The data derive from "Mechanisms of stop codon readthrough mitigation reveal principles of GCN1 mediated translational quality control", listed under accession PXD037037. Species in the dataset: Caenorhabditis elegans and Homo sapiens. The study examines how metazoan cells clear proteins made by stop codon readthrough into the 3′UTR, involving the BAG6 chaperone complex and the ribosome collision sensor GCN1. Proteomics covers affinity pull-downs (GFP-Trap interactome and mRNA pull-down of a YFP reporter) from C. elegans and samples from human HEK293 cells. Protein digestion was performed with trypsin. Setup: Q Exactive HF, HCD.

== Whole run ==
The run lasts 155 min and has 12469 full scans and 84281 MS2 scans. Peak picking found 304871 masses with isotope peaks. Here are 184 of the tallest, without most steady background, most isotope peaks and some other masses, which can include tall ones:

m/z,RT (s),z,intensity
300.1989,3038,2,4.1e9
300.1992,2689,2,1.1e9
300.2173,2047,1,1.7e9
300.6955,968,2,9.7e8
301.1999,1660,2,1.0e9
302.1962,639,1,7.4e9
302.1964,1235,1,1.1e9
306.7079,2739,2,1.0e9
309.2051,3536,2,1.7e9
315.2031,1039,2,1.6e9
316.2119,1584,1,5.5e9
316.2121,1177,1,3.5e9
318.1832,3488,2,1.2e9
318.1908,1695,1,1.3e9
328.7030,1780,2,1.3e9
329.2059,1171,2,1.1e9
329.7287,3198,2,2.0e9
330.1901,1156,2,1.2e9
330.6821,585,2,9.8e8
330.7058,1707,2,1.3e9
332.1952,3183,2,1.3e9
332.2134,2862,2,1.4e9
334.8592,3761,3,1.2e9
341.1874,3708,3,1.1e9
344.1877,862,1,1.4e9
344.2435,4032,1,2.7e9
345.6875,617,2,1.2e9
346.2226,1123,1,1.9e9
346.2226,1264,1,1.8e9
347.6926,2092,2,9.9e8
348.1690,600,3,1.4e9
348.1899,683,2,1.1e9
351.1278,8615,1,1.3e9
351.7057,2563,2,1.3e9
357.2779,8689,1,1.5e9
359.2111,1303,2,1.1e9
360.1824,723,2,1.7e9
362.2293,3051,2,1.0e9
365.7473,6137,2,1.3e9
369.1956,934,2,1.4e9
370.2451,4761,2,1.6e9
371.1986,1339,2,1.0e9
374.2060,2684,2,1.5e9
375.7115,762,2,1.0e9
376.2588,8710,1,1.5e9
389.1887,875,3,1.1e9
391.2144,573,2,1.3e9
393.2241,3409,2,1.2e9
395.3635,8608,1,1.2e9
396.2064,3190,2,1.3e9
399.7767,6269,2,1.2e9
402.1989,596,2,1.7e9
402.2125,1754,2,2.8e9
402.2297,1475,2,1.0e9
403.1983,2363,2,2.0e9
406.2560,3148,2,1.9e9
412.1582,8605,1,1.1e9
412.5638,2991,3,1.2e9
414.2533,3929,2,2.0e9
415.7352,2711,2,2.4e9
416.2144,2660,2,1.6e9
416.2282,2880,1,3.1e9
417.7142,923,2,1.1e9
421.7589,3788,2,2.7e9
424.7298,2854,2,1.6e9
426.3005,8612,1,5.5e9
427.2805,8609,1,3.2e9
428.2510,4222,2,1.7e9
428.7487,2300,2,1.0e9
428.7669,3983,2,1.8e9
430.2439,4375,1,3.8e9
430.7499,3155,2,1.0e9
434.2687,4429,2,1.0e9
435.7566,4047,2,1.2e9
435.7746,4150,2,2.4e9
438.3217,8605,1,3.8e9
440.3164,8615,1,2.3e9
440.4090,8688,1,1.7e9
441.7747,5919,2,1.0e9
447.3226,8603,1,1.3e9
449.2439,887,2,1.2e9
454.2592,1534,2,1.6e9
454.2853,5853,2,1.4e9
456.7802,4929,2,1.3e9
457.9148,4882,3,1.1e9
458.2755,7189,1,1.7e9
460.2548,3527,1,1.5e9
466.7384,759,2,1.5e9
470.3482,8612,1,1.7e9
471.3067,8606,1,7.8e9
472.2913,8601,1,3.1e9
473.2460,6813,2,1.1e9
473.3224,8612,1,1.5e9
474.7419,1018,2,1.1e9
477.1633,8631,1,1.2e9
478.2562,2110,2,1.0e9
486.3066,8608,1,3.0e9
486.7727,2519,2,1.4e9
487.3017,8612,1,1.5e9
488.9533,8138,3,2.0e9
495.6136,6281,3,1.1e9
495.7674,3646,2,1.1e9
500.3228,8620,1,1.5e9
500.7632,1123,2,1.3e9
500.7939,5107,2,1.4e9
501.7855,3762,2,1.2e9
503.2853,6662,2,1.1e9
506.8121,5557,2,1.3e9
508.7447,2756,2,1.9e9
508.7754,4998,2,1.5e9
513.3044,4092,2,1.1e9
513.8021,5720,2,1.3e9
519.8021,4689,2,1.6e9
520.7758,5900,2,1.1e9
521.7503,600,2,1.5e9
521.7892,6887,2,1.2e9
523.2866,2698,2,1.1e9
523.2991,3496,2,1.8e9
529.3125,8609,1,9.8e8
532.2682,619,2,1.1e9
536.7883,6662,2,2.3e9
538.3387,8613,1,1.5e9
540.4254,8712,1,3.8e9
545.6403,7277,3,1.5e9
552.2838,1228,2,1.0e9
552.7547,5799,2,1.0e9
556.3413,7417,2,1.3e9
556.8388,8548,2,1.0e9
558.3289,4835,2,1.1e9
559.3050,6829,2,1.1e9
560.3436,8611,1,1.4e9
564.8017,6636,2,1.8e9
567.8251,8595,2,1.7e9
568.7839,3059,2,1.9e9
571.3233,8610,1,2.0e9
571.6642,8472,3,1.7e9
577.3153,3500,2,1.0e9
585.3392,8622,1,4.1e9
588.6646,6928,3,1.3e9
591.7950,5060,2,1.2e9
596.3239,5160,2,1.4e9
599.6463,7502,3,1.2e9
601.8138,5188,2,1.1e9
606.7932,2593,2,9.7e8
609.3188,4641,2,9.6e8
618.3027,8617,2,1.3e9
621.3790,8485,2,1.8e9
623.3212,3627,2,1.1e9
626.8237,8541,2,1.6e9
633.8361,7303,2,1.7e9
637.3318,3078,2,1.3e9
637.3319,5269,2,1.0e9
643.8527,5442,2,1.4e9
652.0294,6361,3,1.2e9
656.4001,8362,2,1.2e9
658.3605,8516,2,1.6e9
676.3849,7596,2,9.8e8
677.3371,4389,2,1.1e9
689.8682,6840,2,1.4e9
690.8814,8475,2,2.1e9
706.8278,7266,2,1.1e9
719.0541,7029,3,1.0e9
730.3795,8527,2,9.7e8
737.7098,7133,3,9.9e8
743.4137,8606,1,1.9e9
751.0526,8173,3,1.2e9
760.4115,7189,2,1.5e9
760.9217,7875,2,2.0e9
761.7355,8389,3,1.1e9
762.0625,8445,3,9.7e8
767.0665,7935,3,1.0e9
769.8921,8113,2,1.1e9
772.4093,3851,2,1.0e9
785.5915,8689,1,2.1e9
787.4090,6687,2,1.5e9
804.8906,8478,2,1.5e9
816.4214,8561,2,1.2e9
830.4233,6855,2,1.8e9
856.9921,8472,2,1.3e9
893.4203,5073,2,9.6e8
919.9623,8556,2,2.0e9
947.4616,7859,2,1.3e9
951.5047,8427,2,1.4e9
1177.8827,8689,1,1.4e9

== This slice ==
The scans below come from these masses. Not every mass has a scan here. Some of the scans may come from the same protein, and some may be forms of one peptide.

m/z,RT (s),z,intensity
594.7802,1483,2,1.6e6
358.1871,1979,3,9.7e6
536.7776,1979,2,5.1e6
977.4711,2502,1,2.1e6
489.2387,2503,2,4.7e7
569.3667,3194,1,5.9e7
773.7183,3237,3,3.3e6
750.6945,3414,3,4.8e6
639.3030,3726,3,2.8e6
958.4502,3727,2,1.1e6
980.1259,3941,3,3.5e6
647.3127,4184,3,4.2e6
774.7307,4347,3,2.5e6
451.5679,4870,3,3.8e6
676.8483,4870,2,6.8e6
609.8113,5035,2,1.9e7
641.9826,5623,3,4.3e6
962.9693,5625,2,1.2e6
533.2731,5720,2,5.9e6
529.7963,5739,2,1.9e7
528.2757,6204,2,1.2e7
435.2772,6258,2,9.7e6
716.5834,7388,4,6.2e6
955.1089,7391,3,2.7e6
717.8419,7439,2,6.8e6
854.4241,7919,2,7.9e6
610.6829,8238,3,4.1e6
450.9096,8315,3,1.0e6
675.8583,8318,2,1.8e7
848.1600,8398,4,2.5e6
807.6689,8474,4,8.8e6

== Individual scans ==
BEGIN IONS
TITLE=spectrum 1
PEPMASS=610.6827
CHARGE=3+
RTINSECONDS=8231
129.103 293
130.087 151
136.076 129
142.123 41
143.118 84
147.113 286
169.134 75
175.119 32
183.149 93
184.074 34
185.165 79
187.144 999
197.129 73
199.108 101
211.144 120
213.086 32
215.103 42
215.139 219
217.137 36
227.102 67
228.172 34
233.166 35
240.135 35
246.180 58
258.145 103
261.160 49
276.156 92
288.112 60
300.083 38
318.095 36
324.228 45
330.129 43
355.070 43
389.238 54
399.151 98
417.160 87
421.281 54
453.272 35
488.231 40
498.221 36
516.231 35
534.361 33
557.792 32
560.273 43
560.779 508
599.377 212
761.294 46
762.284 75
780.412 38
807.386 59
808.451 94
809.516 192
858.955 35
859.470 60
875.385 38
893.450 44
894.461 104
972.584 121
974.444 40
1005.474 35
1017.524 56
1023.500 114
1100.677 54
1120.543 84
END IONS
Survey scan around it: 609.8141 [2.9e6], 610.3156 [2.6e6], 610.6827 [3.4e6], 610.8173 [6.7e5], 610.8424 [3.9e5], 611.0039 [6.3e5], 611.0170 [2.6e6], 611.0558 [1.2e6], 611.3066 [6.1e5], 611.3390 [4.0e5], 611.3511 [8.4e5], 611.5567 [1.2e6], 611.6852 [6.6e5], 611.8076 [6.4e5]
Suggested sequence: TLVDDSVKYPLPLIEK, probability 99%
Matched peaks: 129.103 is y_1-H2O, 130.087 is y_1-NH3, 136.076 is immonium Y, 147.113 is y_1, 183.149 is internal-PL-CO, 187.144 is a_2, 197.129 is b_2-H2O, 211.144 is internal-PL, 215.103 is internal-VD, 215.139 is b_2, 228.172 is internal-VK, 258.145 is y_2-H2O, 276.156 is y_2, 300.083 is internal-DDS-H2O, 318.095 is internal-DDS, 324.228 is internal-LPL, 330.129 is internal-VDD, 389.238 is y_3, 417.160 is internal-VDDS, 421.281 is internal-PLPL, 453.272 is internal-PLIE, 599.377 is y_5, 808.451 is y_14++, 809.516 is y_7, 972.584 is y_8, 1100.677 is y_9

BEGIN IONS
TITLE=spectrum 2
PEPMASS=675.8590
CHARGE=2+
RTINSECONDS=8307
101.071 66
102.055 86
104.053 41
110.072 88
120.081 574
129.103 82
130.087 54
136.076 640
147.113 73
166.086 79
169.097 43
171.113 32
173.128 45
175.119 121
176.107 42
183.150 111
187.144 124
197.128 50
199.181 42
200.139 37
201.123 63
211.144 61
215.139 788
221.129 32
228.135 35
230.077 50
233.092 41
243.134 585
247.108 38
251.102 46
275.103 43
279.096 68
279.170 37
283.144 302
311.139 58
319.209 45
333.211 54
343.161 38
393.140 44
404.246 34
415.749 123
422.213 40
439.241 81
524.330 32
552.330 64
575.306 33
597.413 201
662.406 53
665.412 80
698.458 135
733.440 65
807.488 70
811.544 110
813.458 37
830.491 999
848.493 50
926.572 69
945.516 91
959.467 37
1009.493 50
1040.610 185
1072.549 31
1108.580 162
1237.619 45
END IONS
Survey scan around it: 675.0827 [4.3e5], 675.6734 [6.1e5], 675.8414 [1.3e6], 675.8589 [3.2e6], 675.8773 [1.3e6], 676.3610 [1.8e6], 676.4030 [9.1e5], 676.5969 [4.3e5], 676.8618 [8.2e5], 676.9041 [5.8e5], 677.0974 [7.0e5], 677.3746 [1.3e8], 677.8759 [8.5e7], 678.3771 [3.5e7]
Suggested sequence: LEYDPANRLLF, probability 99%
Matched peaks: 102.055 is immonium E, 120.081 is immonium F, 136.076 is immonium Y, 166.086 is y_1, 169.097 is internal-PA, 215.139 is a_2, 243.134 is b_2, 251.102 is internal-YD-CO, 279.096 is internal-YD, 279.170 is y_2, 415.749 is y_7++, 439.241 is internal-PANR, 552.330 is internal-PANRL, 662.406 is y_5, 665.412 is internal-PANRLL, 733.440 is y_6, 813.458 is y_7-NH3, 830.491 is y_7, 945.516 is y_8, 959.467 is b_8, 1072.549 is b_9, 1108.580 is y_9, 1237.619 is y_10
Probable co-eluting peptide: FYNDLTPILVR/2 at m/z 675.88, with 175.119 is y_1, 311.139 is b_2, 597.413 is y_5, 698.458 is y_6, 811.544 is y_7, 926.572 is y_8, 1040.610 is y_9

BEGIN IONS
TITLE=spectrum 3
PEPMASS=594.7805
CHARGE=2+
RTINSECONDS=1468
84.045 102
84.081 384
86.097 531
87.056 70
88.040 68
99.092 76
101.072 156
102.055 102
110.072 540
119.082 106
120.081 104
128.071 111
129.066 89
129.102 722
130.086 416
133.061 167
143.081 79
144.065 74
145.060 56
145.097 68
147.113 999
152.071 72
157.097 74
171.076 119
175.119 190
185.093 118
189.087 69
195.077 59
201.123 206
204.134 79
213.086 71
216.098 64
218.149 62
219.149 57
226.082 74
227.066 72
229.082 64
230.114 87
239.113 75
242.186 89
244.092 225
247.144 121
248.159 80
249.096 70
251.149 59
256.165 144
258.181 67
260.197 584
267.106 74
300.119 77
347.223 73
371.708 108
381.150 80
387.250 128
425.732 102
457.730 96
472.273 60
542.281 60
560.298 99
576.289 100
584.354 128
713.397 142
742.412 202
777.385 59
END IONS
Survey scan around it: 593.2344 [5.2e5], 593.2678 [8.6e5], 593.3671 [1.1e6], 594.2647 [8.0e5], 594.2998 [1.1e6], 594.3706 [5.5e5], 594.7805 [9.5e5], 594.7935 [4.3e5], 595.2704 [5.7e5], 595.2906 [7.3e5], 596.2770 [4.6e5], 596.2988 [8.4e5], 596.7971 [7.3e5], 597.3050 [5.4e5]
Suggested sequence: unknown

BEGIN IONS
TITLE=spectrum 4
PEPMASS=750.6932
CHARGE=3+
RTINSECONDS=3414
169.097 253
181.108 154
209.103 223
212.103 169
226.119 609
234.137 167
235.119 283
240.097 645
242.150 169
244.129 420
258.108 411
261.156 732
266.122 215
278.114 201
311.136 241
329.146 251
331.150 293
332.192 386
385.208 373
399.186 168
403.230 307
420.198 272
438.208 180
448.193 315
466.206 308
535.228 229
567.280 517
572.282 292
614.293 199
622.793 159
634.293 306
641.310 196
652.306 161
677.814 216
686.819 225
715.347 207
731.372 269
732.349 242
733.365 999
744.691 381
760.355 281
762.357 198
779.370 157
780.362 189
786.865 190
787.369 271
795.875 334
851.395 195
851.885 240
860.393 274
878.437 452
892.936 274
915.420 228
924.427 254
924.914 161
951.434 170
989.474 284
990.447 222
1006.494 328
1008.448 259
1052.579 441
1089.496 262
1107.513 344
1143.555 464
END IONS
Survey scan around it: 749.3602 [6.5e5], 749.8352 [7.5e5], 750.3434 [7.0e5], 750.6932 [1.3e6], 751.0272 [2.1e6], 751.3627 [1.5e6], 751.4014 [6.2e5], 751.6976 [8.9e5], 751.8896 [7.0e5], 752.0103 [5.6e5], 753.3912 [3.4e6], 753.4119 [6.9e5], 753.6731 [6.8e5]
Suggested sequence: EQAHSVQNNVHQFAEQAANK, probability 99%
Matched peaks: 181.108 is internal-AH-CO, 209.103 is internal-AH, 240.097 is b_2-H2O, 244.129 is y_2-NH3, 258.108 is b_2, 261.156 is y_2, 266.122 is internal-HQ, 311.136 is b_3-H2O, 329.146 is b_3, 332.192 is y_3, 403.230 is y_4, 438.208 is a_4, 448.193 is b_4-H2O, 466.206 is b_4, 535.228 is b_5-H2O, 572.282 is y_10++, 622.793 is b_11++, 634.293 is b_6-H2O, 641.310 is y_17+++, 652.306 is b_6, 677.814 is b_12-H2O++, 686.819 is b_12++, 731.372 is y_7, 744.691 is precursor-H2O+++, 760.355 is b_13++, 762.357 is b_7-H2O, 780.362 is b_7, 786.865 is b_14-H2O++, 787.369 is b_14-NH3++, 795.875 is b_14++, 851.395 is b_15-H2O++, 851.885 is b_15-NH3++, 860.393 is b_15++, 878.437 is y_8, 892.936 is y_16++, 915.420 is b_16-H2O++, 924.427 is b_16++, 951.434 is b_17-NH3++, 989.474 is y_9-NH3, 990.447 is b_9-H2O, 1006.494 is y_9, 1008.448 is b_9, 1089.496 is b_10-H2O, 1107.513 is b_10, 1143.555 is y_10

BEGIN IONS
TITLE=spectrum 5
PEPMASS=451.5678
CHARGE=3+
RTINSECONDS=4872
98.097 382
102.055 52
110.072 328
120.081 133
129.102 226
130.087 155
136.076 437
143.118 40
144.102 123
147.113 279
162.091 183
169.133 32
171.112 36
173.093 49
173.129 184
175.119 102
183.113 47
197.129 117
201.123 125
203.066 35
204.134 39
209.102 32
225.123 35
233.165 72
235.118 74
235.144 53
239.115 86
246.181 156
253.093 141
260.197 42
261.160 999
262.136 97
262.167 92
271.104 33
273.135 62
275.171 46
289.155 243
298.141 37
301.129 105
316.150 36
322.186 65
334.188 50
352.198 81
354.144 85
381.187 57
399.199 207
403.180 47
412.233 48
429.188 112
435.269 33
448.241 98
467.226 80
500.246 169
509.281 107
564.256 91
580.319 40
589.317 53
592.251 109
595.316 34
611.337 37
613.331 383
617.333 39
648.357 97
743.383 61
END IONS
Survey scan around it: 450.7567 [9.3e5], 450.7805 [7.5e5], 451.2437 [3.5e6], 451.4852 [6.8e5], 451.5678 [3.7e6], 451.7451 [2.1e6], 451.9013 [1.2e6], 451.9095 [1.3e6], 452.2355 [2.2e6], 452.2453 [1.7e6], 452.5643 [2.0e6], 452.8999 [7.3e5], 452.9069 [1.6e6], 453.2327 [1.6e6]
Suggested sequence: HYAGYLSISDVK, probability 99%
Matched peaks: 110.072 is immonium H, 129.102 is y_1-H2O, 130.087 is y_1-NH3, 136.076 is immonium Y, 147.113 is y_1, 246.181 is y_2, 273.135 is a_2, 298.141 is internal-ISD-H2O, 301.129 is b_2, 316.150 is internal-ISD, 403.180 is internal-SISD, 429.188 is b_4, 448.241 is y_4, 564.256 is a_5, 592.251 is b_5, 648.357 is y_6

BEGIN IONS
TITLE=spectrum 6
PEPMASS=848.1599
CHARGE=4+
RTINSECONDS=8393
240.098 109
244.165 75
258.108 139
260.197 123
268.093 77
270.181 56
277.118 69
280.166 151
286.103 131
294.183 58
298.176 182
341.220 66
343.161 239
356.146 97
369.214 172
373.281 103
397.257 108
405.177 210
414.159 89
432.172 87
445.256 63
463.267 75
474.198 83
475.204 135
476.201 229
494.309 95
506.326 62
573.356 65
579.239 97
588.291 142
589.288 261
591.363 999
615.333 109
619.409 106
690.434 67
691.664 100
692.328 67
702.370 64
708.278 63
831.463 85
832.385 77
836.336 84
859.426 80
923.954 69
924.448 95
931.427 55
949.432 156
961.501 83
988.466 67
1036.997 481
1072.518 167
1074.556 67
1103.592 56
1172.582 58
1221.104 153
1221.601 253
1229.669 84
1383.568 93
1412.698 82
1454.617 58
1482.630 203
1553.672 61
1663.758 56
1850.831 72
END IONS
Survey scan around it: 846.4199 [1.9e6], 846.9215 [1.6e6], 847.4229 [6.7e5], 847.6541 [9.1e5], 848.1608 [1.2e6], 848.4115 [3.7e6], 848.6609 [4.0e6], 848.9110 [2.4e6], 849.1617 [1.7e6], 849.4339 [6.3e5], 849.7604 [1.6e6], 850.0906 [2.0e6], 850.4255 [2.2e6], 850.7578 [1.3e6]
Suggested sequence: DSTQFEQIPSIAPEESAFGHDFEHVPPHLK, probability 99%
Matched peaks: 240.098 is internal-EQ-H2O, 258.108 is internal-EQ, 260.197 is y_2, 277.118 is internal-FE, 280.166 is internal-IPS-H2O, 286.103 is b_3-H2O, 294.183 is internal-VPP, 298.176 is internal-IPS, 356.146 is internal-PEE, 369.214 is internal-PSIA, 397.257 is y_3, 405.177 is internal-QFE, 414.159 is b_4-H2O, 432.172 is b_4, 445.256 is internal-PPHL, 494.309 is y_4, 579.239 is b_5, 591.363 is y_5, 690.434 is y_6, 691.664 is y_18+++, 708.278 is b_6, 836.336 is b_7, 859.426 is y_15++, 923.954 is y_16++, 924.448 is y_16++ iso1, 931.427 is b_8-H2O, 949.432 is b_8, 988.466 is y_17++, 1036.997 is y_18++, 1072.518 is y_19++, 1103.592 is y_9, 1172.582 is y_21++, 1221.104 is y_22++, 1221.601 is y_22++ iso1, 1412.698 is y_12

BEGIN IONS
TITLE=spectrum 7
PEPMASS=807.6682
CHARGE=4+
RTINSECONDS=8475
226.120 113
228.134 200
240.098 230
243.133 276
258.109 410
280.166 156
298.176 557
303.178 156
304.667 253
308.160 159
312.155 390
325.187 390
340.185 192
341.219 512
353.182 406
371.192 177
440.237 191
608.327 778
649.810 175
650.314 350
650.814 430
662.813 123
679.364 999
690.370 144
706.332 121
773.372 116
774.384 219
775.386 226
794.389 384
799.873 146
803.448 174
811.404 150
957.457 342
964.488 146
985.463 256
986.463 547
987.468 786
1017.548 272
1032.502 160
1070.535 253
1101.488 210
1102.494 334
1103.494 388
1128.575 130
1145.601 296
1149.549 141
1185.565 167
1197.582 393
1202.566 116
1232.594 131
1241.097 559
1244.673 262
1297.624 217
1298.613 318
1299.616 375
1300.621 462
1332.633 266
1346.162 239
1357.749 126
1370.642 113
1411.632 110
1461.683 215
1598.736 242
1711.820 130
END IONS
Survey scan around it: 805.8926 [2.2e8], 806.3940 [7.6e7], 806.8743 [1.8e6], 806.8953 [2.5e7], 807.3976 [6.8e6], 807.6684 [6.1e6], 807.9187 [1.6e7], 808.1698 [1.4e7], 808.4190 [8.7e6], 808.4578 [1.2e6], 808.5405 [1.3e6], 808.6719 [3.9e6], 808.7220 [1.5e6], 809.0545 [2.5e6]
Suggested sequence: IVQPVPISPTDQQLLHEFDIYDAPAHQR, probability 99%
Matched peaks: 280.166 is internal-PIS-H2O, 298.176 is internal-PIS, 303.178 is y_2, 304.667 is y_5++, 325.187 is internal-VQP, 340.185 is y_6++, 341.219 is b_3, 440.237 is y_3, 608.327 is y_5, 679.364 is y_6, 794.389 is y_7, 799.873 is y_13++, 957.457 is y_8, 1032.502 is y_17-NH3++, 1070.535 is y_9, 1185.565 is y_10, 1197.582 is y_20++, 1241.097 is y_21++, 1332.633 is y_11, 1346.162 is y_23++, 1461.683 is y_12, 1598.736 is y_13, 1711.820 is y_14

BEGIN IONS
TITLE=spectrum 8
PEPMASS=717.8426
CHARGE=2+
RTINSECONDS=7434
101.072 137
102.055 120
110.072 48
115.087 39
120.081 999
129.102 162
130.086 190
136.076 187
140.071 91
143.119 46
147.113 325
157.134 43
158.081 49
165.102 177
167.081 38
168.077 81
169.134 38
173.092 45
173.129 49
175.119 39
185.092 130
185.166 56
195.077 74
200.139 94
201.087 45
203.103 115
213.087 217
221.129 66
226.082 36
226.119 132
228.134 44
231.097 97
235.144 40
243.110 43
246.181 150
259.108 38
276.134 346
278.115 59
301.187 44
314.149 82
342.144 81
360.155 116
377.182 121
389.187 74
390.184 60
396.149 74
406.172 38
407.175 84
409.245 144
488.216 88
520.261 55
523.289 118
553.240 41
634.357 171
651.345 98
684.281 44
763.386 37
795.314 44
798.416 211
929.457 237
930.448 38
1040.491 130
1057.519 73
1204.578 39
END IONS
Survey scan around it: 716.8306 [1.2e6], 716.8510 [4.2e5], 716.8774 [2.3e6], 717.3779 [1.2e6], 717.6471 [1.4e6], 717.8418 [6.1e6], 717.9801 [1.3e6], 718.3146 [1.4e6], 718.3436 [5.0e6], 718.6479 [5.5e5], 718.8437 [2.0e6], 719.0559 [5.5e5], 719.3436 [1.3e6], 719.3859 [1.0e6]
Suggested sequence: ETFQMFQNYVK, probability 99%
Matched peaks: 101.072 is immonium Q, 102.055 is a_1, 120.081 is immonium F, 129.102 is y_1-H2O, 130.086 is y_1-NH3, 136.076 is immonium Y, 147.113 is y_1, 203.103 is a_2, 213.087 is b_2-H2O, 231.097 is b_2, 243.110 is internal-QN, 246.181 is y_2, 276.134 is internal-FQ, 278.115 is internal-NY, 360.155 is b_3-H2O, 377.182 is internal-TFQ, 406.172 is internal-QNY, 407.175 is internal-FQM, 409.245 is y_3, 488.216 is b_4-H2O, 523.289 is y_4, 553.240 is internal-FQNY, 651.345 is y_5, 798.416 is y_6, 929.457 is y_7, 1040.491 is y_8-NH3, 1057.519 is y_8, 1204.578 is y_9

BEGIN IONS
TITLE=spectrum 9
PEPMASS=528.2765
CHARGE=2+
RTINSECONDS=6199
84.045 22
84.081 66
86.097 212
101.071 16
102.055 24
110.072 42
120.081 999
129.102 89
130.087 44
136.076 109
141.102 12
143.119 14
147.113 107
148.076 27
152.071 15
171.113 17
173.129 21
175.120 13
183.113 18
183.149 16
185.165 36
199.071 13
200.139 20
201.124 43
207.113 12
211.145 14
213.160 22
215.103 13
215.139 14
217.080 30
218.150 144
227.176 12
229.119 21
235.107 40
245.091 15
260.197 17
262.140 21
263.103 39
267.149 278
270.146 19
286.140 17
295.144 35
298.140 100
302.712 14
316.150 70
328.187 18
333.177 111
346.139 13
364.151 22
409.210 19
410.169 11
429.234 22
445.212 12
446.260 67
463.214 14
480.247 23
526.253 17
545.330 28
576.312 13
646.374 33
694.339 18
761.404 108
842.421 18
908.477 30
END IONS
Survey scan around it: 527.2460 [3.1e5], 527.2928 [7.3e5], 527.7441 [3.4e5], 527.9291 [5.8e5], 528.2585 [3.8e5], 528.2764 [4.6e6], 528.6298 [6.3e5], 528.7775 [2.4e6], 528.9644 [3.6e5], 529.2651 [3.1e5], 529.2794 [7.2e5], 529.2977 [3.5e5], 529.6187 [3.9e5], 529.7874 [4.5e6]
Suggested sequence: FFDTVIDAK, probability 99%
Matched peaks: 84.081 is immonium K-NH3, 86.097 is immonium L/I, 120.081 is immonium F, 129.102 is y_1-H2O, 130.087 is y_1-NH3, 147.113 is y_1, 185.165 is internal-VI-CO, 199.071 is internal-DT-H2O, 200.139 is y_2-H2O, 201.124 is y_2-NH3, 213.160 is internal-VI, 217.080 is internal-DT, 218.150 is y_2, 229.119 is internal-ID, 235.107 is internal-FD-CO, 263.103 is internal-FD, 267.149 is a_2, 295.144 is b_2, 316.150 is y_3-NH3, 328.187 is internal-VID, 333.177 is y_3, 346.139 is internal-FDT-H2O, 364.151 is internal-FDT, 410.169 is b_3, 429.234 is y_4-NH3, 446.260 is y_4, 545.330 is y_5, 646.374 is y_6, 761.404 is y_7, 908.477 is y_8

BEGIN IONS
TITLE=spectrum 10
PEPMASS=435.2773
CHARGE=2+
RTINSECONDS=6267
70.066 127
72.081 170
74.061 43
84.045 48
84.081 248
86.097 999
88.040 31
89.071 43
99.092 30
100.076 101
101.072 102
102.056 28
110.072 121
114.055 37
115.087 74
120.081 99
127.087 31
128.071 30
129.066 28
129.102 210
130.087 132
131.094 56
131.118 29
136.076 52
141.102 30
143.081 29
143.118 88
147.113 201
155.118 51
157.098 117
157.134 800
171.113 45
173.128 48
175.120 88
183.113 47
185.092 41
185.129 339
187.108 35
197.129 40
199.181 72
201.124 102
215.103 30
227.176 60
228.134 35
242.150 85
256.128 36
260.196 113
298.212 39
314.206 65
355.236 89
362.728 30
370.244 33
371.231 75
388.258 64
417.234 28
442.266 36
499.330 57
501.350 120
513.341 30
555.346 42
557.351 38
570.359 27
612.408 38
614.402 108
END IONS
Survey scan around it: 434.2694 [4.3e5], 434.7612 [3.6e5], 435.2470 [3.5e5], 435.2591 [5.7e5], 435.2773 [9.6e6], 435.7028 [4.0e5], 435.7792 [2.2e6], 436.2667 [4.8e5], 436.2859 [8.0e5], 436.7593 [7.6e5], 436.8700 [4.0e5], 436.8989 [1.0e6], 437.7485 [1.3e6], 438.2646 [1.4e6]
Suggested sequence: no peptide assigned

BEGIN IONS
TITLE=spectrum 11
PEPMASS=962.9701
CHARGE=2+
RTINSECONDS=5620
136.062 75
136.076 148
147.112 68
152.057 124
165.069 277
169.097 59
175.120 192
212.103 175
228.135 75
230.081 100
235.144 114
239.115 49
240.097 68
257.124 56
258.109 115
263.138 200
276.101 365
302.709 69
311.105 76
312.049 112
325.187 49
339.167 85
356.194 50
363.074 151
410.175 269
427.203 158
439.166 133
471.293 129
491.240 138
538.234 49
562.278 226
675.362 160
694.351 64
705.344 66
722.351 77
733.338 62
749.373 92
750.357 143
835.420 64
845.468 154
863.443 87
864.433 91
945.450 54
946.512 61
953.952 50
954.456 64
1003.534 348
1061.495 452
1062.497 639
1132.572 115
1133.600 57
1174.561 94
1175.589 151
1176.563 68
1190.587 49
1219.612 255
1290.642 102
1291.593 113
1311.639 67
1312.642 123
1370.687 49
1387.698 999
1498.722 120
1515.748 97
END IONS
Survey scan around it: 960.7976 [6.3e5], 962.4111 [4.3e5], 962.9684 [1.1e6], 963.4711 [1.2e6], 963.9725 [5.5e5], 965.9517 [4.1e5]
Suggested sequence: EQVQQHIPESAEELMR with an M+1 precursor, probability 85%; else other, probability 15%
Matched peaks: 175.120 is y_1, 240.097 is b_2-H2O, 258.109 is b_2, 339.167 is b_3-H2O, 733.338 is b_6-NH3, 750.357 is b_6, 863.443 is b_7, 953.952 is precursor-NH3++, 954.456 is precursor-NH3++ iso1, 1061.495 is y_9, 1062.497 is y_9 iso1, 1174.561 is y_10, 1176.563 is b_10, 1311.639 is y_11, 1312.642 is y_11 iso1

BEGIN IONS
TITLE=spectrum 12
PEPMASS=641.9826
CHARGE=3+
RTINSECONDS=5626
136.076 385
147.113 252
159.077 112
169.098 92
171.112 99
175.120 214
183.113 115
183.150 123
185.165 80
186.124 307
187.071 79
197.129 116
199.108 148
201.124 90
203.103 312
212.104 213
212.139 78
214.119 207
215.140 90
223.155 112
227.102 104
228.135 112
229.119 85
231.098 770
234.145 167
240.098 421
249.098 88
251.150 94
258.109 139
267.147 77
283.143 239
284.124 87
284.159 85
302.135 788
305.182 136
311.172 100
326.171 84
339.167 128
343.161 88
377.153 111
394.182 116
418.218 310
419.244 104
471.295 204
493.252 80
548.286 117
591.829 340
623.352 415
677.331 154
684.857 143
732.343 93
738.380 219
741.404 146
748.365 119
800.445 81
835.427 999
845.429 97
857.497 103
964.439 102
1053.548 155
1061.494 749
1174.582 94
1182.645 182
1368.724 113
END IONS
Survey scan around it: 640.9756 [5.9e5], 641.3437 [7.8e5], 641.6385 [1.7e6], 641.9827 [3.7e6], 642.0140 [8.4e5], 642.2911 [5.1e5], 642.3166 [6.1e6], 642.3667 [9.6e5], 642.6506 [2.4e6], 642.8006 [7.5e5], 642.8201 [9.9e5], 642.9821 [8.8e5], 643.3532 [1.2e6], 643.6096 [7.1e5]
Suggested sequence: EQVQQHIPESAEELMR, probability 99%
Matched peaks: 175.120 is y_1, 240.098 is b_2-H2O, 258.109 is b_2, 339.167 is y_5++, 394.182 is internal-QQH, 419.244 is y_3, 493.252 is internal-VQQH, 548.286 is y_4, 677.331 is y_5, 732.343 is b_6-H2O, 748.365 is y_6, 845.429 is b_7-H2O, 964.439 is y_8, 1061.494 is y_9, 1174.582 is y_10

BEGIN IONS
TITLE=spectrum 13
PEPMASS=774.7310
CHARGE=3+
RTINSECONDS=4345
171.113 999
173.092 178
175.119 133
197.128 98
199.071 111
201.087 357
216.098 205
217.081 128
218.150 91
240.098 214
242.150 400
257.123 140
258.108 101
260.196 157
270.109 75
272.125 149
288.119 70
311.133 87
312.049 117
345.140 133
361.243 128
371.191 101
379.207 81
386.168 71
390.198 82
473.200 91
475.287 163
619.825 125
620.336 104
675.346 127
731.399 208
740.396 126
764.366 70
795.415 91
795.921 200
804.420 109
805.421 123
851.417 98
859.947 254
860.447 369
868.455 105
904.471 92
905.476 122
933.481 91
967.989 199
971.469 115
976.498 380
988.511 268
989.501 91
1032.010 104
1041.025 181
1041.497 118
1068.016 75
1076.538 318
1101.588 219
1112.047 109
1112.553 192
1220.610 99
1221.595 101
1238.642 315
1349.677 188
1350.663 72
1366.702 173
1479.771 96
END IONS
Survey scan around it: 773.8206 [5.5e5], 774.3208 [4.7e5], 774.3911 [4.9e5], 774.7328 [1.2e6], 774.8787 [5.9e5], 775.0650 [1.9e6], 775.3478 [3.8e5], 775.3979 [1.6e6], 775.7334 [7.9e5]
Suggested sequence: VAAESEQQIQHLQEQQNTLK, probability 99%
Matched peaks: 171.113 is b_2, 173.092 is internal-AE-CO, 199.071 is internal-ES-H2O, 201.087 is internal-AE, 216.098 is internal-NT, 217.081 is internal-ES, 240.098 is internal-EQ-H2O, 242.150 is b_3, 257.123 is internal-QQ, 258.108 is internal-EQ, 260.196 is y_2, 270.109 is internal-AES-H2O, 272.125 is internal-AAE, 288.119 is internal-AES, 345.140 is internal-SEQ, 361.243 is y_3, 371.191 is b_4, 379.207 is internal-IQH, 386.168 is internal-EQQ, 473.200 is internal-SEQQ, 475.287 is y_4, 619.825 is y_10++, 675.346 is y_11-NH3++, 731.399 is y_6, 740.396 is y_12++, 795.415 is y_13-H2O++, 795.921 is y_13-NH3++, 804.420 is y_13++, 851.417 is b_15-H2O++, 859.947 is y_14-NH3++, 860.447 is y_7, 868.455 is y_14++, 967.989 is y_16-NH3++, 971.469 is y_8-NH3, 976.498 is y_16++, 988.511 is y_8, 1032.010 is b_18++, 1041.025 is y_17++, 1068.016 is y_18-NH3++, 1076.538 is y_18++, 1101.588 is y_9, 1112.047 is y_19++, 1112.553 is y_19++ iso1, 1221.595 is b_11, 1238.642 is y_10, 1349.677 is y_11-NH3, 1366.702 is y_11, 1479.771 is y_12

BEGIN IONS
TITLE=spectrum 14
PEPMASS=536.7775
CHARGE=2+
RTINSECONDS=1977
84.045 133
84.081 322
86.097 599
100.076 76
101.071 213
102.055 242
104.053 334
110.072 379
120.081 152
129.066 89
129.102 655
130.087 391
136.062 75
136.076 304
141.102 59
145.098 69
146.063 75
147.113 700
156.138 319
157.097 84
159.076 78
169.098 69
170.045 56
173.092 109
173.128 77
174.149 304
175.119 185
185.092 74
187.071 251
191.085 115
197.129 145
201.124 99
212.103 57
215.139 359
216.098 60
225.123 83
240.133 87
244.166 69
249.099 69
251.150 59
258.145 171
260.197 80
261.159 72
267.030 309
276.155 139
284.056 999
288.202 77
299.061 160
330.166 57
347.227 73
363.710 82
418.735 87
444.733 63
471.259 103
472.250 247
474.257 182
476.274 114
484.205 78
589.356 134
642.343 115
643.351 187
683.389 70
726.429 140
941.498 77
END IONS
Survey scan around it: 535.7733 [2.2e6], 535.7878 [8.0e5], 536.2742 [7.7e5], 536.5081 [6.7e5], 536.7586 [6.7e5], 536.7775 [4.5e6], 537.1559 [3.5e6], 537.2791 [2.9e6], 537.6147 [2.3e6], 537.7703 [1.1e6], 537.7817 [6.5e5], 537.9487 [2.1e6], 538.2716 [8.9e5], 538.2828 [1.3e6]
Suggested sequence: MSQHLESLK, probability 99%
Matched peaks: 84.045 is immonium E-H2O, 84.081 is immonium K-NH3, 86.097 is immonium L/I, 101.071 is immonium Q, 102.055 is immonium E, 104.053 is immonium M, 110.072 is immonium H, 129.102 is y_1-H2O, 130.087 is y_1-NH3, 147.113 is y_1, 191.085 is a_2, 260.197 is y_2, 330.166 is internal-LES, 347.227 is y_3, 363.710 is y_6++, 418.735 is y_7-H2O++, 471.259 is y_8++, 476.274 is y_4, 484.205 is b_4, 589.356 is y_5, 726.429 is y_6, 941.498 is y_8

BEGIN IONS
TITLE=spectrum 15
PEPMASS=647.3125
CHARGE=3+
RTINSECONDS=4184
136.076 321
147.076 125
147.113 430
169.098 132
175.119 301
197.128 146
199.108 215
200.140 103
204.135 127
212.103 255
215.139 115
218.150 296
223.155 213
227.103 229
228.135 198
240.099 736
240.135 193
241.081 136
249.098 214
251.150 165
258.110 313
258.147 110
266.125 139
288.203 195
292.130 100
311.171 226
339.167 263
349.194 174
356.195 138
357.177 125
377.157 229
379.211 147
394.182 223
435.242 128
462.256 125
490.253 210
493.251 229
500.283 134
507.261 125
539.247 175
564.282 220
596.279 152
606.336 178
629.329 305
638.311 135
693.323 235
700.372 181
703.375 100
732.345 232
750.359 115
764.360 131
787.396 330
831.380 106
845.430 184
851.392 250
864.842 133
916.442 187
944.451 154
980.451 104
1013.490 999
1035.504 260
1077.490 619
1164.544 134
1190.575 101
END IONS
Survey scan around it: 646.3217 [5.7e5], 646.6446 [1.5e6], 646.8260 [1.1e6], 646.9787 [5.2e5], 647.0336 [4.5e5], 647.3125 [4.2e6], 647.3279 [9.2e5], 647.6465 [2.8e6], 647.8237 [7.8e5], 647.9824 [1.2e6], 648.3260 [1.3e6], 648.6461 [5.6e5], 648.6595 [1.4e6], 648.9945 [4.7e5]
Compared with scan 12, this peptide measures about 15.99 Da heavier. Shared peaks include that scan's b_2 and y_1. Moved by the same mass: that scan's y_3 to 435.242, y_4 to 564.282, y_5 to 693.323, y_6 to 764.360, y_8 to 980.451.
Suggested sequence: EQVQQHIPESAEELM(ox)R, probability 99%
Matched peaks: 175.119 is y_1, 240.099 is b_2-H2O, 241.081 is b_2-NH3, 258.110 is b_2, 339.167 is b_3-H2O, 356.195 is internal-QVQ, 357.177 is b_3, 379.211 is internal-QHI, 394.182 is internal-QQH, 435.242 is y_3, 493.251 is internal-VQQH, 500.283 is y_4-CH4SO, 539.247 is y_9++, 564.282 is y_4, 629.329 is y_5-CH4SO, 693.323 is y_5, 732.345 is b_6-H2O, 750.359 is b_6, 764.360 is y_6, 787.396 is y_7-CH4SO, 845.430 is b_7-H2O, 851.392 is y_7, 916.442 is y_8-CH4SO, 980.451 is y_8, 1013.490 is y_9-CH4SO, 1077.490 is y_9, 1190.575 is y_10

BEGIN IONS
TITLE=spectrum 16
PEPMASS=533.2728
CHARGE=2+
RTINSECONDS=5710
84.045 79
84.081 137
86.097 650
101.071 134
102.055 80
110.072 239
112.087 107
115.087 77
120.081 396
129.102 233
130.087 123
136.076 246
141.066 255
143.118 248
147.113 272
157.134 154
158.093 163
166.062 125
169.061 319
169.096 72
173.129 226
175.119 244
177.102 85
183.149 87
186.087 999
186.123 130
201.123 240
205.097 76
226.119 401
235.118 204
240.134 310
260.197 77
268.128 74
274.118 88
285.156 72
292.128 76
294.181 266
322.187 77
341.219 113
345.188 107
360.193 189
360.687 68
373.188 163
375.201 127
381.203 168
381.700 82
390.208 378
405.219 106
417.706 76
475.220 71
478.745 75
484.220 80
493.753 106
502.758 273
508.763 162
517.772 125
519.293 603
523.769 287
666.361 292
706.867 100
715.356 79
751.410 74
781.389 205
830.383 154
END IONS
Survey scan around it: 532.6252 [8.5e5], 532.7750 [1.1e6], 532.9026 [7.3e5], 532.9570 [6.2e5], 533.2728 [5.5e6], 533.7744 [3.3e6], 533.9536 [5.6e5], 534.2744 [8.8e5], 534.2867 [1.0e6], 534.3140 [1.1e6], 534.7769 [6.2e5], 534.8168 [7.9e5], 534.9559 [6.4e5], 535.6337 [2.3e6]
Suggested sequence: ANVDFPQFK, probability 99%
Matched peaks: 84.045 is immonium Q-NH3, 84.081 is immonium K-NH3, 101.071 is immonium Q, 120.081 is immonium F, 129.102 is y_1-H2O, 130.087 is y_1-NH3, 147.113 is y_1, 158.093 is a_2, 169.061 is b_2-NH3, 186.087 is b_2, 268.128 is b_3-NH3, 285.156 is b_3, 294.181 is y_2, 373.188 is internal-FPQ, 519.293 is y_4, 666.361 is y_5, 781.389 is y_6

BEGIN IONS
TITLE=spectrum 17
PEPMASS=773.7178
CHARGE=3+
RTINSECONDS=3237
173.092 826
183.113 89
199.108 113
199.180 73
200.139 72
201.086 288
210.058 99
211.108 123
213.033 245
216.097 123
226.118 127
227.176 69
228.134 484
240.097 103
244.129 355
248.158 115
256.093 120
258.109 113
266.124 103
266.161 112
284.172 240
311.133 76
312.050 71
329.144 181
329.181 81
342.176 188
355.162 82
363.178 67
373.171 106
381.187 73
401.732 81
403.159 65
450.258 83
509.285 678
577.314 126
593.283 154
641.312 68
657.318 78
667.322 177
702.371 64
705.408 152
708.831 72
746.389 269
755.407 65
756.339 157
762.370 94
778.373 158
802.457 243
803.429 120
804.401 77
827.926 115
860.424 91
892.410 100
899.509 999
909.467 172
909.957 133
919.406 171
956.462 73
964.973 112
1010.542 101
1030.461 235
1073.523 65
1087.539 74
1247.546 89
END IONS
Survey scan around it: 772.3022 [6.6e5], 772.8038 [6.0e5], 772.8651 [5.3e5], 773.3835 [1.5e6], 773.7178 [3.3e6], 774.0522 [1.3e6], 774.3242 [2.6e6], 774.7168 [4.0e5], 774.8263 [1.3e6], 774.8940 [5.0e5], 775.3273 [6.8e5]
Suggested sequence: TAAEQYYAQQHQPPPVPQHK with an M+1 precursor, probability 99%
Matched peaks: 173.092 is b_2, 201.086 is internal-AE, 226.118 is b_3-H2O, 240.097 is internal-EQ-H2O, 244.129 is b_3, 258.109 is internal-EQ, 266.124 is internal-QH, 266.161 is y_2-H2O, 284.172 is y_2, 311.133 is internal-AEQ-H2O, 329.144 is internal-AEQ, 355.162 is b_4-H2O, 363.178 is internal-HQP, 373.171 is b_4, 401.732 is y_7++, 450.258 is y_8++, 509.285 is y_4, 705.408 is y_6, 746.389 is y_13++, 802.457 is y_7, 827.926 is y_14++, 899.509 is y_8, 964.973 is y_16-NH3++, 1010.542 is y_9-NH3, 1073.523 is y_18++

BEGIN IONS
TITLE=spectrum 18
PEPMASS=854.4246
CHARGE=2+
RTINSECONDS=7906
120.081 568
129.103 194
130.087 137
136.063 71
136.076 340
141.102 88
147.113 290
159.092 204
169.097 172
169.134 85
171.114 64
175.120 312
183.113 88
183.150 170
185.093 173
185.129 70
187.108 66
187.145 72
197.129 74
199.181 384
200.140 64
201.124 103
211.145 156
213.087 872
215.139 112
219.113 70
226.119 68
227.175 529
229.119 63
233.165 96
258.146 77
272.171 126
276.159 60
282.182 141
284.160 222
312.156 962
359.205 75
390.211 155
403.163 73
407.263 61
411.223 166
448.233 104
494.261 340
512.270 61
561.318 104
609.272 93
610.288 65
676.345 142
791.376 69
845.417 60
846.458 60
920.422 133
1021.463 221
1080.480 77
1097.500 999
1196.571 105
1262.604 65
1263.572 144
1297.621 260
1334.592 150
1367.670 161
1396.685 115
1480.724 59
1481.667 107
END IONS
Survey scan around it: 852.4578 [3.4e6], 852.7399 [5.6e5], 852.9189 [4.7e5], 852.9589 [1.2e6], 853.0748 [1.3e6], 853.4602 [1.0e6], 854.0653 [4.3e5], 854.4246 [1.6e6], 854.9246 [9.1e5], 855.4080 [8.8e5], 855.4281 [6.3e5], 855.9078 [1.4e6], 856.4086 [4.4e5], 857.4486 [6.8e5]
Suggested sequence: LLFANQTEDDILC(cam)R, probability 99%
Matched peaks: 120.081 is immonium F, 175.120 is y_1, 199.181 is a_2, 227.175 is b_2, 448.233 is y_3, 561.318 is y_4, 676.345 is y_5, 791.376 is y_6, 845.417 is precursor-H2O++, 920.422 is y_7, 1021.463 is y_8, 1263.572 is y_10, 1334.592 is y_11, 1481.667 is y_12

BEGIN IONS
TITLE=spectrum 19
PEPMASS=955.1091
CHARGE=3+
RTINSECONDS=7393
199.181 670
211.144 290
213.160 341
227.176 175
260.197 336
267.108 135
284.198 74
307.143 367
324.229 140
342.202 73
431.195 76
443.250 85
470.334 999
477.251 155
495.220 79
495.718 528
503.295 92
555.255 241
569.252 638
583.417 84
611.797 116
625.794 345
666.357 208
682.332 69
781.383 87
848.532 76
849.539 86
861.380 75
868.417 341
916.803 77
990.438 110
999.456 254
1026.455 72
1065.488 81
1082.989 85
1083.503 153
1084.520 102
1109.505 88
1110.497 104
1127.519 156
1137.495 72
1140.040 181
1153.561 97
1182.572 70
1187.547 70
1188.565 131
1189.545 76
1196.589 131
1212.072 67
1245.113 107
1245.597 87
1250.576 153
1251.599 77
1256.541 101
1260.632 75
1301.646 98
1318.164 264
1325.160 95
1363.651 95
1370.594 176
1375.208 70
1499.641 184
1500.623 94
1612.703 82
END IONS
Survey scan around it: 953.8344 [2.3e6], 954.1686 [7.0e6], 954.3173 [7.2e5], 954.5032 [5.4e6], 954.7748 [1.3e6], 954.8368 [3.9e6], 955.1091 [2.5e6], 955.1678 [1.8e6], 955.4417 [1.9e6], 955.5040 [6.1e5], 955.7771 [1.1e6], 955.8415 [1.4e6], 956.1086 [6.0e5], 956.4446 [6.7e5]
Suggested sequence: HELDTHGAEFLIENEQMSDYSQIR with an M+1 precursor, probability 99%
Matched peaks: 199.181 is internal-LI-CO, 227.176 is internal-LI, 267.108 is b_2, 431.195 is b_8++, 495.220 is b_4, 495.718 is b_9++, 503.295 is y_4, 555.255 is y_9-H2O++, 569.252 is b_10++, 625.794 is b_11++, 666.357 is y_5, 682.332 is b_12++, 781.383 is y_6, 861.380 is b_8, 868.417 is y_7, 990.438 is b_9, 999.456 is y_8, 1065.488 is y_18++, 1109.505 is y_9-H2O, 1110.497 is y_9-NH3, 1127.519 is y_9, 1137.495 is b_10, 1250.576 is b_11, 1256.541 is y_10, 1363.651 is b_12, 1370.594 is y_11, 1499.641 is y_12

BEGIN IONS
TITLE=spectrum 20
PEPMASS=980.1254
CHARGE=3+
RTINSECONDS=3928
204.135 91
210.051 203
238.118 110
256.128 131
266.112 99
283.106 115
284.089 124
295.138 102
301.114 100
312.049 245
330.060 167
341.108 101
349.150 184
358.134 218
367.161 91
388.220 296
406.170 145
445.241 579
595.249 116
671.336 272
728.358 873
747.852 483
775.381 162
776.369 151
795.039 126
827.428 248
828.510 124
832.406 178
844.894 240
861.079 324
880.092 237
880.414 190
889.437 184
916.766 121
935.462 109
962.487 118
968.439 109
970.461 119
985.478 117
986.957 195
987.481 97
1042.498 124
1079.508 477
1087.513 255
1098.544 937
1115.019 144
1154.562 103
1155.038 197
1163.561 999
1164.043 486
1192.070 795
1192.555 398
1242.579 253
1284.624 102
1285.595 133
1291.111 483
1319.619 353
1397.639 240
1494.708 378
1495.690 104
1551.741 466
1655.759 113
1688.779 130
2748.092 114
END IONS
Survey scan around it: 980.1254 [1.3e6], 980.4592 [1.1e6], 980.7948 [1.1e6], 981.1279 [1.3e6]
Suggested sequence: GDQGPTGPAGQNGLHGPP(ox)GEP(ox)GTVGPEGPSGK, probability 85%; else other, probability 15%
Matched peaks: 204.135 is y_2, 238.118 is internal-GPT-H2O, 256.128 is internal-GPT, 283.106 is b_3-H2O, 284.089 is b_3-NH3, 301.114 is b_3, 341.108 is b_4-NH3, 358.134 is b_4, 388.220 is y_4, 445.241 is y_5, 595.249 is b_7-H2O, 671.336 is y_7, 728.358 is y_8, 747.852 is y_16++, 776.369 is y_17++, 827.428 is y_9, 844.894 is y_18++, 880.092 is y_29+++, 968.439 is b_21-H2O++, 985.478 is y_11, 986.957 is y_21++, 1042.498 is y_22-NH3++, 1079.508 is y_23++, 1098.544 is y_12, 1115.019 is y_24++, 1154.562 is y_25-H2O++, 1155.038 is y_25-NH3++, 1163.561 is y_25++, 1192.070 is y_26++, 1242.579 is y_27++, 1284.624 is y_14, 1291.111 is y_28++, 1319.619 is y_29++, 1397.639 is y_15, 1494.708 is y_16, 1551.741 is y_17, 1688.779 is y_18

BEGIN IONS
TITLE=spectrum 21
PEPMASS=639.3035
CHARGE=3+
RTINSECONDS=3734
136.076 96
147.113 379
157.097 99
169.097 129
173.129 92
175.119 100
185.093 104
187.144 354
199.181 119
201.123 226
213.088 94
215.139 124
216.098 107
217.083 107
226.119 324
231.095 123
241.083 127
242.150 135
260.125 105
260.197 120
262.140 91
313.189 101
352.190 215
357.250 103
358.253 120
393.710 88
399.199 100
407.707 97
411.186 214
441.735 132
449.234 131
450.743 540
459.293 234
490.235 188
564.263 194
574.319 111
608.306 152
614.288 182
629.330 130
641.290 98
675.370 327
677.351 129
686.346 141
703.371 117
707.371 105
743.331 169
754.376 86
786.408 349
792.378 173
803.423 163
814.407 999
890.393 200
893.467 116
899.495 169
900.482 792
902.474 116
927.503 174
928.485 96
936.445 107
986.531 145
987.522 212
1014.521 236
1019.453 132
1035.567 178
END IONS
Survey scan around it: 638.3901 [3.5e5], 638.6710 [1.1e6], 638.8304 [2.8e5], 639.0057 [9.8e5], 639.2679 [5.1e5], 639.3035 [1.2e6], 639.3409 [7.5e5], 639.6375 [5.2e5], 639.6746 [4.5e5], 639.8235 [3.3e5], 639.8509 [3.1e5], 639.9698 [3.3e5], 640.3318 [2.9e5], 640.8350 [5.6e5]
Suggested sequence: LLDHEVGGDSTDLDSSQK, probability 90%
Matched peaks: 147.113 is y_1, 199.181 is a_2, 449.234 is y_4, 564.263 is y_5, 608.306 is b_5, 677.351 is y_6, 707.371 is b_6, 792.378 is y_7, 936.445 is b_9
Probable co-eluting peptide: TIREEGQISPQTDAQLK/3 at m/z 638.67, with 215.139 is b_2, 260.197 is y_2, 459.293 is y_4, 574.319 is y_5, 629.330 is b_5, 675.370 is y_6, 686.346 is b_6, 803.423 is y_7, 814.407 is b_7, 900.482 is y_8, 1014.521 is b_9

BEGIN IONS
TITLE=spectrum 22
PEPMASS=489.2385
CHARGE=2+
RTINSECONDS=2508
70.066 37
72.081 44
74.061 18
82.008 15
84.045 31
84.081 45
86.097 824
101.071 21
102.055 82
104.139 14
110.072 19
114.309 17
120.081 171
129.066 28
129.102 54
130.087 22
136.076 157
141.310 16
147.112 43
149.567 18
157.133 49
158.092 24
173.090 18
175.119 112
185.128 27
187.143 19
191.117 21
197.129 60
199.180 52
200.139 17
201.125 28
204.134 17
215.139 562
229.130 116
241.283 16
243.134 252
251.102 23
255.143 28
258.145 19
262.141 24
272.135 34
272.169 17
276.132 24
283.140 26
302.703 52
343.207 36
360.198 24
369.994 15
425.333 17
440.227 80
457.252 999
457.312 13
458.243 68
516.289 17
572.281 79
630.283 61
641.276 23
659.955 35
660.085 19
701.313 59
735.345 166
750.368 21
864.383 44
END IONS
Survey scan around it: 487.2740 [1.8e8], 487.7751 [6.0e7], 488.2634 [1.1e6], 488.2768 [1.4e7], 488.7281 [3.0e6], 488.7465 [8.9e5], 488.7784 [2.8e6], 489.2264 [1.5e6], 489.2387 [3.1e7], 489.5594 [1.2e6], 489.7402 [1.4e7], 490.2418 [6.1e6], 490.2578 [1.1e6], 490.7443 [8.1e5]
Against scan 2, the neutral mass is about 373.24 Da lighter. Recurring here: scan 2's b_2. Moved by the same mass, divided by the ion's charge: that scan's y_6 to 360.198 (y_3 here), y_7 to 457.252 (y_4 here), y_7++ to 229.130 (y_4++ here), y_8 to 572.281 (y_5 here), y_9 to 735.345 (y_6 here).
Suggested sequence: LEYDPANR, probability 99%
Matched peaks: 70.066 is immonium P, 84.045 is immonium E-H2O, 86.097 is immonium L/I, 102.055 is immonium E, 136.076 is immonium Y, 158.092 is y_1-NH3, 175.119 is y_1, 215.139 is a_2, 229.130 is y_4++, 243.134 is b_2, 272.135 is y_2-NH3, 283.140 is internal-PAN, 360.198 is y_3, 440.227 is y_4-NH3, 457.252 is y_4, 572.281 is y_5, 735.345 is y_6, 864.383 is y_7

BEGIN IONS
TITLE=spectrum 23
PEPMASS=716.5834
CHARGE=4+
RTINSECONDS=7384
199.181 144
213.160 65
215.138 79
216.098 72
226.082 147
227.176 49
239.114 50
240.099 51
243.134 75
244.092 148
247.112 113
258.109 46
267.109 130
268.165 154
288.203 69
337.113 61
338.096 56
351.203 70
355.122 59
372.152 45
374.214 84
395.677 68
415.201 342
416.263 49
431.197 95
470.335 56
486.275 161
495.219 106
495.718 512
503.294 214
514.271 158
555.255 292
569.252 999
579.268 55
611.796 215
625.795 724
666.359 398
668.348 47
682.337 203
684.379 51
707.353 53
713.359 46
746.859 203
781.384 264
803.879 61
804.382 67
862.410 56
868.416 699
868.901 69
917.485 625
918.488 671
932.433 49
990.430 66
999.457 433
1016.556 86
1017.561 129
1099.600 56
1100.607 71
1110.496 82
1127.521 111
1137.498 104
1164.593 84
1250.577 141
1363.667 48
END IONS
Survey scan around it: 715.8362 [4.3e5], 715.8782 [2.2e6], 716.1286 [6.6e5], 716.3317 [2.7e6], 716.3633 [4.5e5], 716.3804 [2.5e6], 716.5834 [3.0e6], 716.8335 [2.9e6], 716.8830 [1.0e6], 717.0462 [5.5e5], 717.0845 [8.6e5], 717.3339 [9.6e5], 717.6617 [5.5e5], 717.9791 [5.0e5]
Suggested sequence: HELDTHGAEFLIENEQMSDYSQIR with an M+1 precursor, probability 99%
Matched peaks: 199.181 is internal-LI-CO, 215.138 is internal-EL-CO, 216.098 is internal-SQ, 226.082 is internal-EN-H2O, 227.176 is internal-LI, 239.114 is a_2, 240.099 is internal-EQ-H2O, 243.134 is internal-EL, 244.092 is internal-EN, 258.109 is internal-EQ, 267.109 is b_2, 288.203 is y_2, 372.152 is internal-NEQ, 395.677 is b_7++, 416.263 is y_3, 431.197 is b_8++, 495.219 is b_4, 495.718 is b_9++, 503.294 is y_4, 555.255 is y_9-H2O++, 569.252 is b_10++, 579.268 is b_15+++, 625.795 is b_11++, 666.359 is y_5, 682.337 is b_12++, 746.859 is b_13++, 781.384 is y_6, 803.879 is b_14++, 804.382 is b_14++ iso1, 868.416 is y_7, 932.433 is b_16++, 990.430 is b_9, 999.457 is y_8, 1110.496 is y_9-NH3, 1127.521 is y_9, 1137.498 is b_10, 1250.577 is b_11, 1363.667 is b_12

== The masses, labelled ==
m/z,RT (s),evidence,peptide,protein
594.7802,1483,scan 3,not assigned,-
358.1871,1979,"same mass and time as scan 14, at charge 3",MSQHLESLK,hpo-19
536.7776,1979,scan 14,MSQHLESLK,hpo-19
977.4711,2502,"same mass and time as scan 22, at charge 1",LEYDPANR,hpo-19
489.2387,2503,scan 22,LEYDPANR,hpo-19
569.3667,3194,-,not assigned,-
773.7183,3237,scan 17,TAAEQYYAQQHQPPPVPQHK with an M+1 precursor,cpna-1
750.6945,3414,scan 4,EQAHSVQNNVHQFAEQAANK,cpna-1
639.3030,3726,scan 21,LLDHEVGGDSTDLDSSQK,cpna-1
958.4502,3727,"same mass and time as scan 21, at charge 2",LLDHEVGGDSTDLDSSQK,cpna-1
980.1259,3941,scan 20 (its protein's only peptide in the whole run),GDQGPTGPAGQNGLHGPP(ox)GEP(ox)GTVGPEGPSGK,sqt-1 (rests on one peptide)
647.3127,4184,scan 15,EQVQQHIPESAEELM(ox)R,cpna-1
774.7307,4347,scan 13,VAAESEQQIQHLQEQQNTLK,cpna-1
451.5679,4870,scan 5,HYAGYLSISDVK,ctsa-4.2
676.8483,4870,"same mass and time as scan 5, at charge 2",HYAGYLSISDVK,ctsa-4.2
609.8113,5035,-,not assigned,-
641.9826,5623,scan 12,EQVQQHIPESAEELMR,cpna-1
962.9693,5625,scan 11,EQVQQHIPESAEELMR with an M+1 precursor,cpna-1
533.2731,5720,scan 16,ANVDFPQFK,ctsa-4.2
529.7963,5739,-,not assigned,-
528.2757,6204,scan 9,FFDTVIDAK,ctsa-4.2
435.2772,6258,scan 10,not assigned,-
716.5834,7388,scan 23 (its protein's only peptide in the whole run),HELDTHGAEFLIENEQMSDYSQIR with an M+1 precursor,F52C9.3 (rests on one peptide)
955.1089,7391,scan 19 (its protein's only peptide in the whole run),HELDTHGAEFLIENEQMSDYSQIR with an M+1 precursor,F52C9.3 (rests on one peptide)
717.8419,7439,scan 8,ETFQMFQNYVK,ctsa-4.2
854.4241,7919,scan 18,LLFANQTEDDILC(cam)R,hpo-19
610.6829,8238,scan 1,TLVDDSVKYPLPLIEK,hpo-19
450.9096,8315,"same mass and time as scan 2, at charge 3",LEYDPANRLLF,hpo-19
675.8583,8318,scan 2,LEYDPANRLLF,hpo-19
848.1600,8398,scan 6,DSTQFEQIPSIAPEESAFGHDFEHVPPHLK,cpna-1
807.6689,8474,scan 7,IVQPVPISPTDQQLLHEFDIYDAPAHQR,cpna-1

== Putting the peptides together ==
- Scans 1, 2, 14, 18 and 22: 5 peptides of NADH-cytochrome b5 reductase (hpo-19, O16521). These scans cover residues 43-58, 135-143, 214-227 and 299-309 of its 309 residues.
- Scans 4, 6, 7, 11, 12, 13, 15, 17 and 21: 7 peptides of Copine family protein 1 (cpna-1, H2KYS8). These scans cover residues 83-98, 106-125, 171-248, 386-403 and 745-764 of its 1107 residues.
- Scans 5, 8, 9 and 16: 4 peptides of Carboxypeptidase (ctsa-4.2, O76725). These scans cover residues 36-47, 181-189, 377-385 and 463-473 of its 512 residues.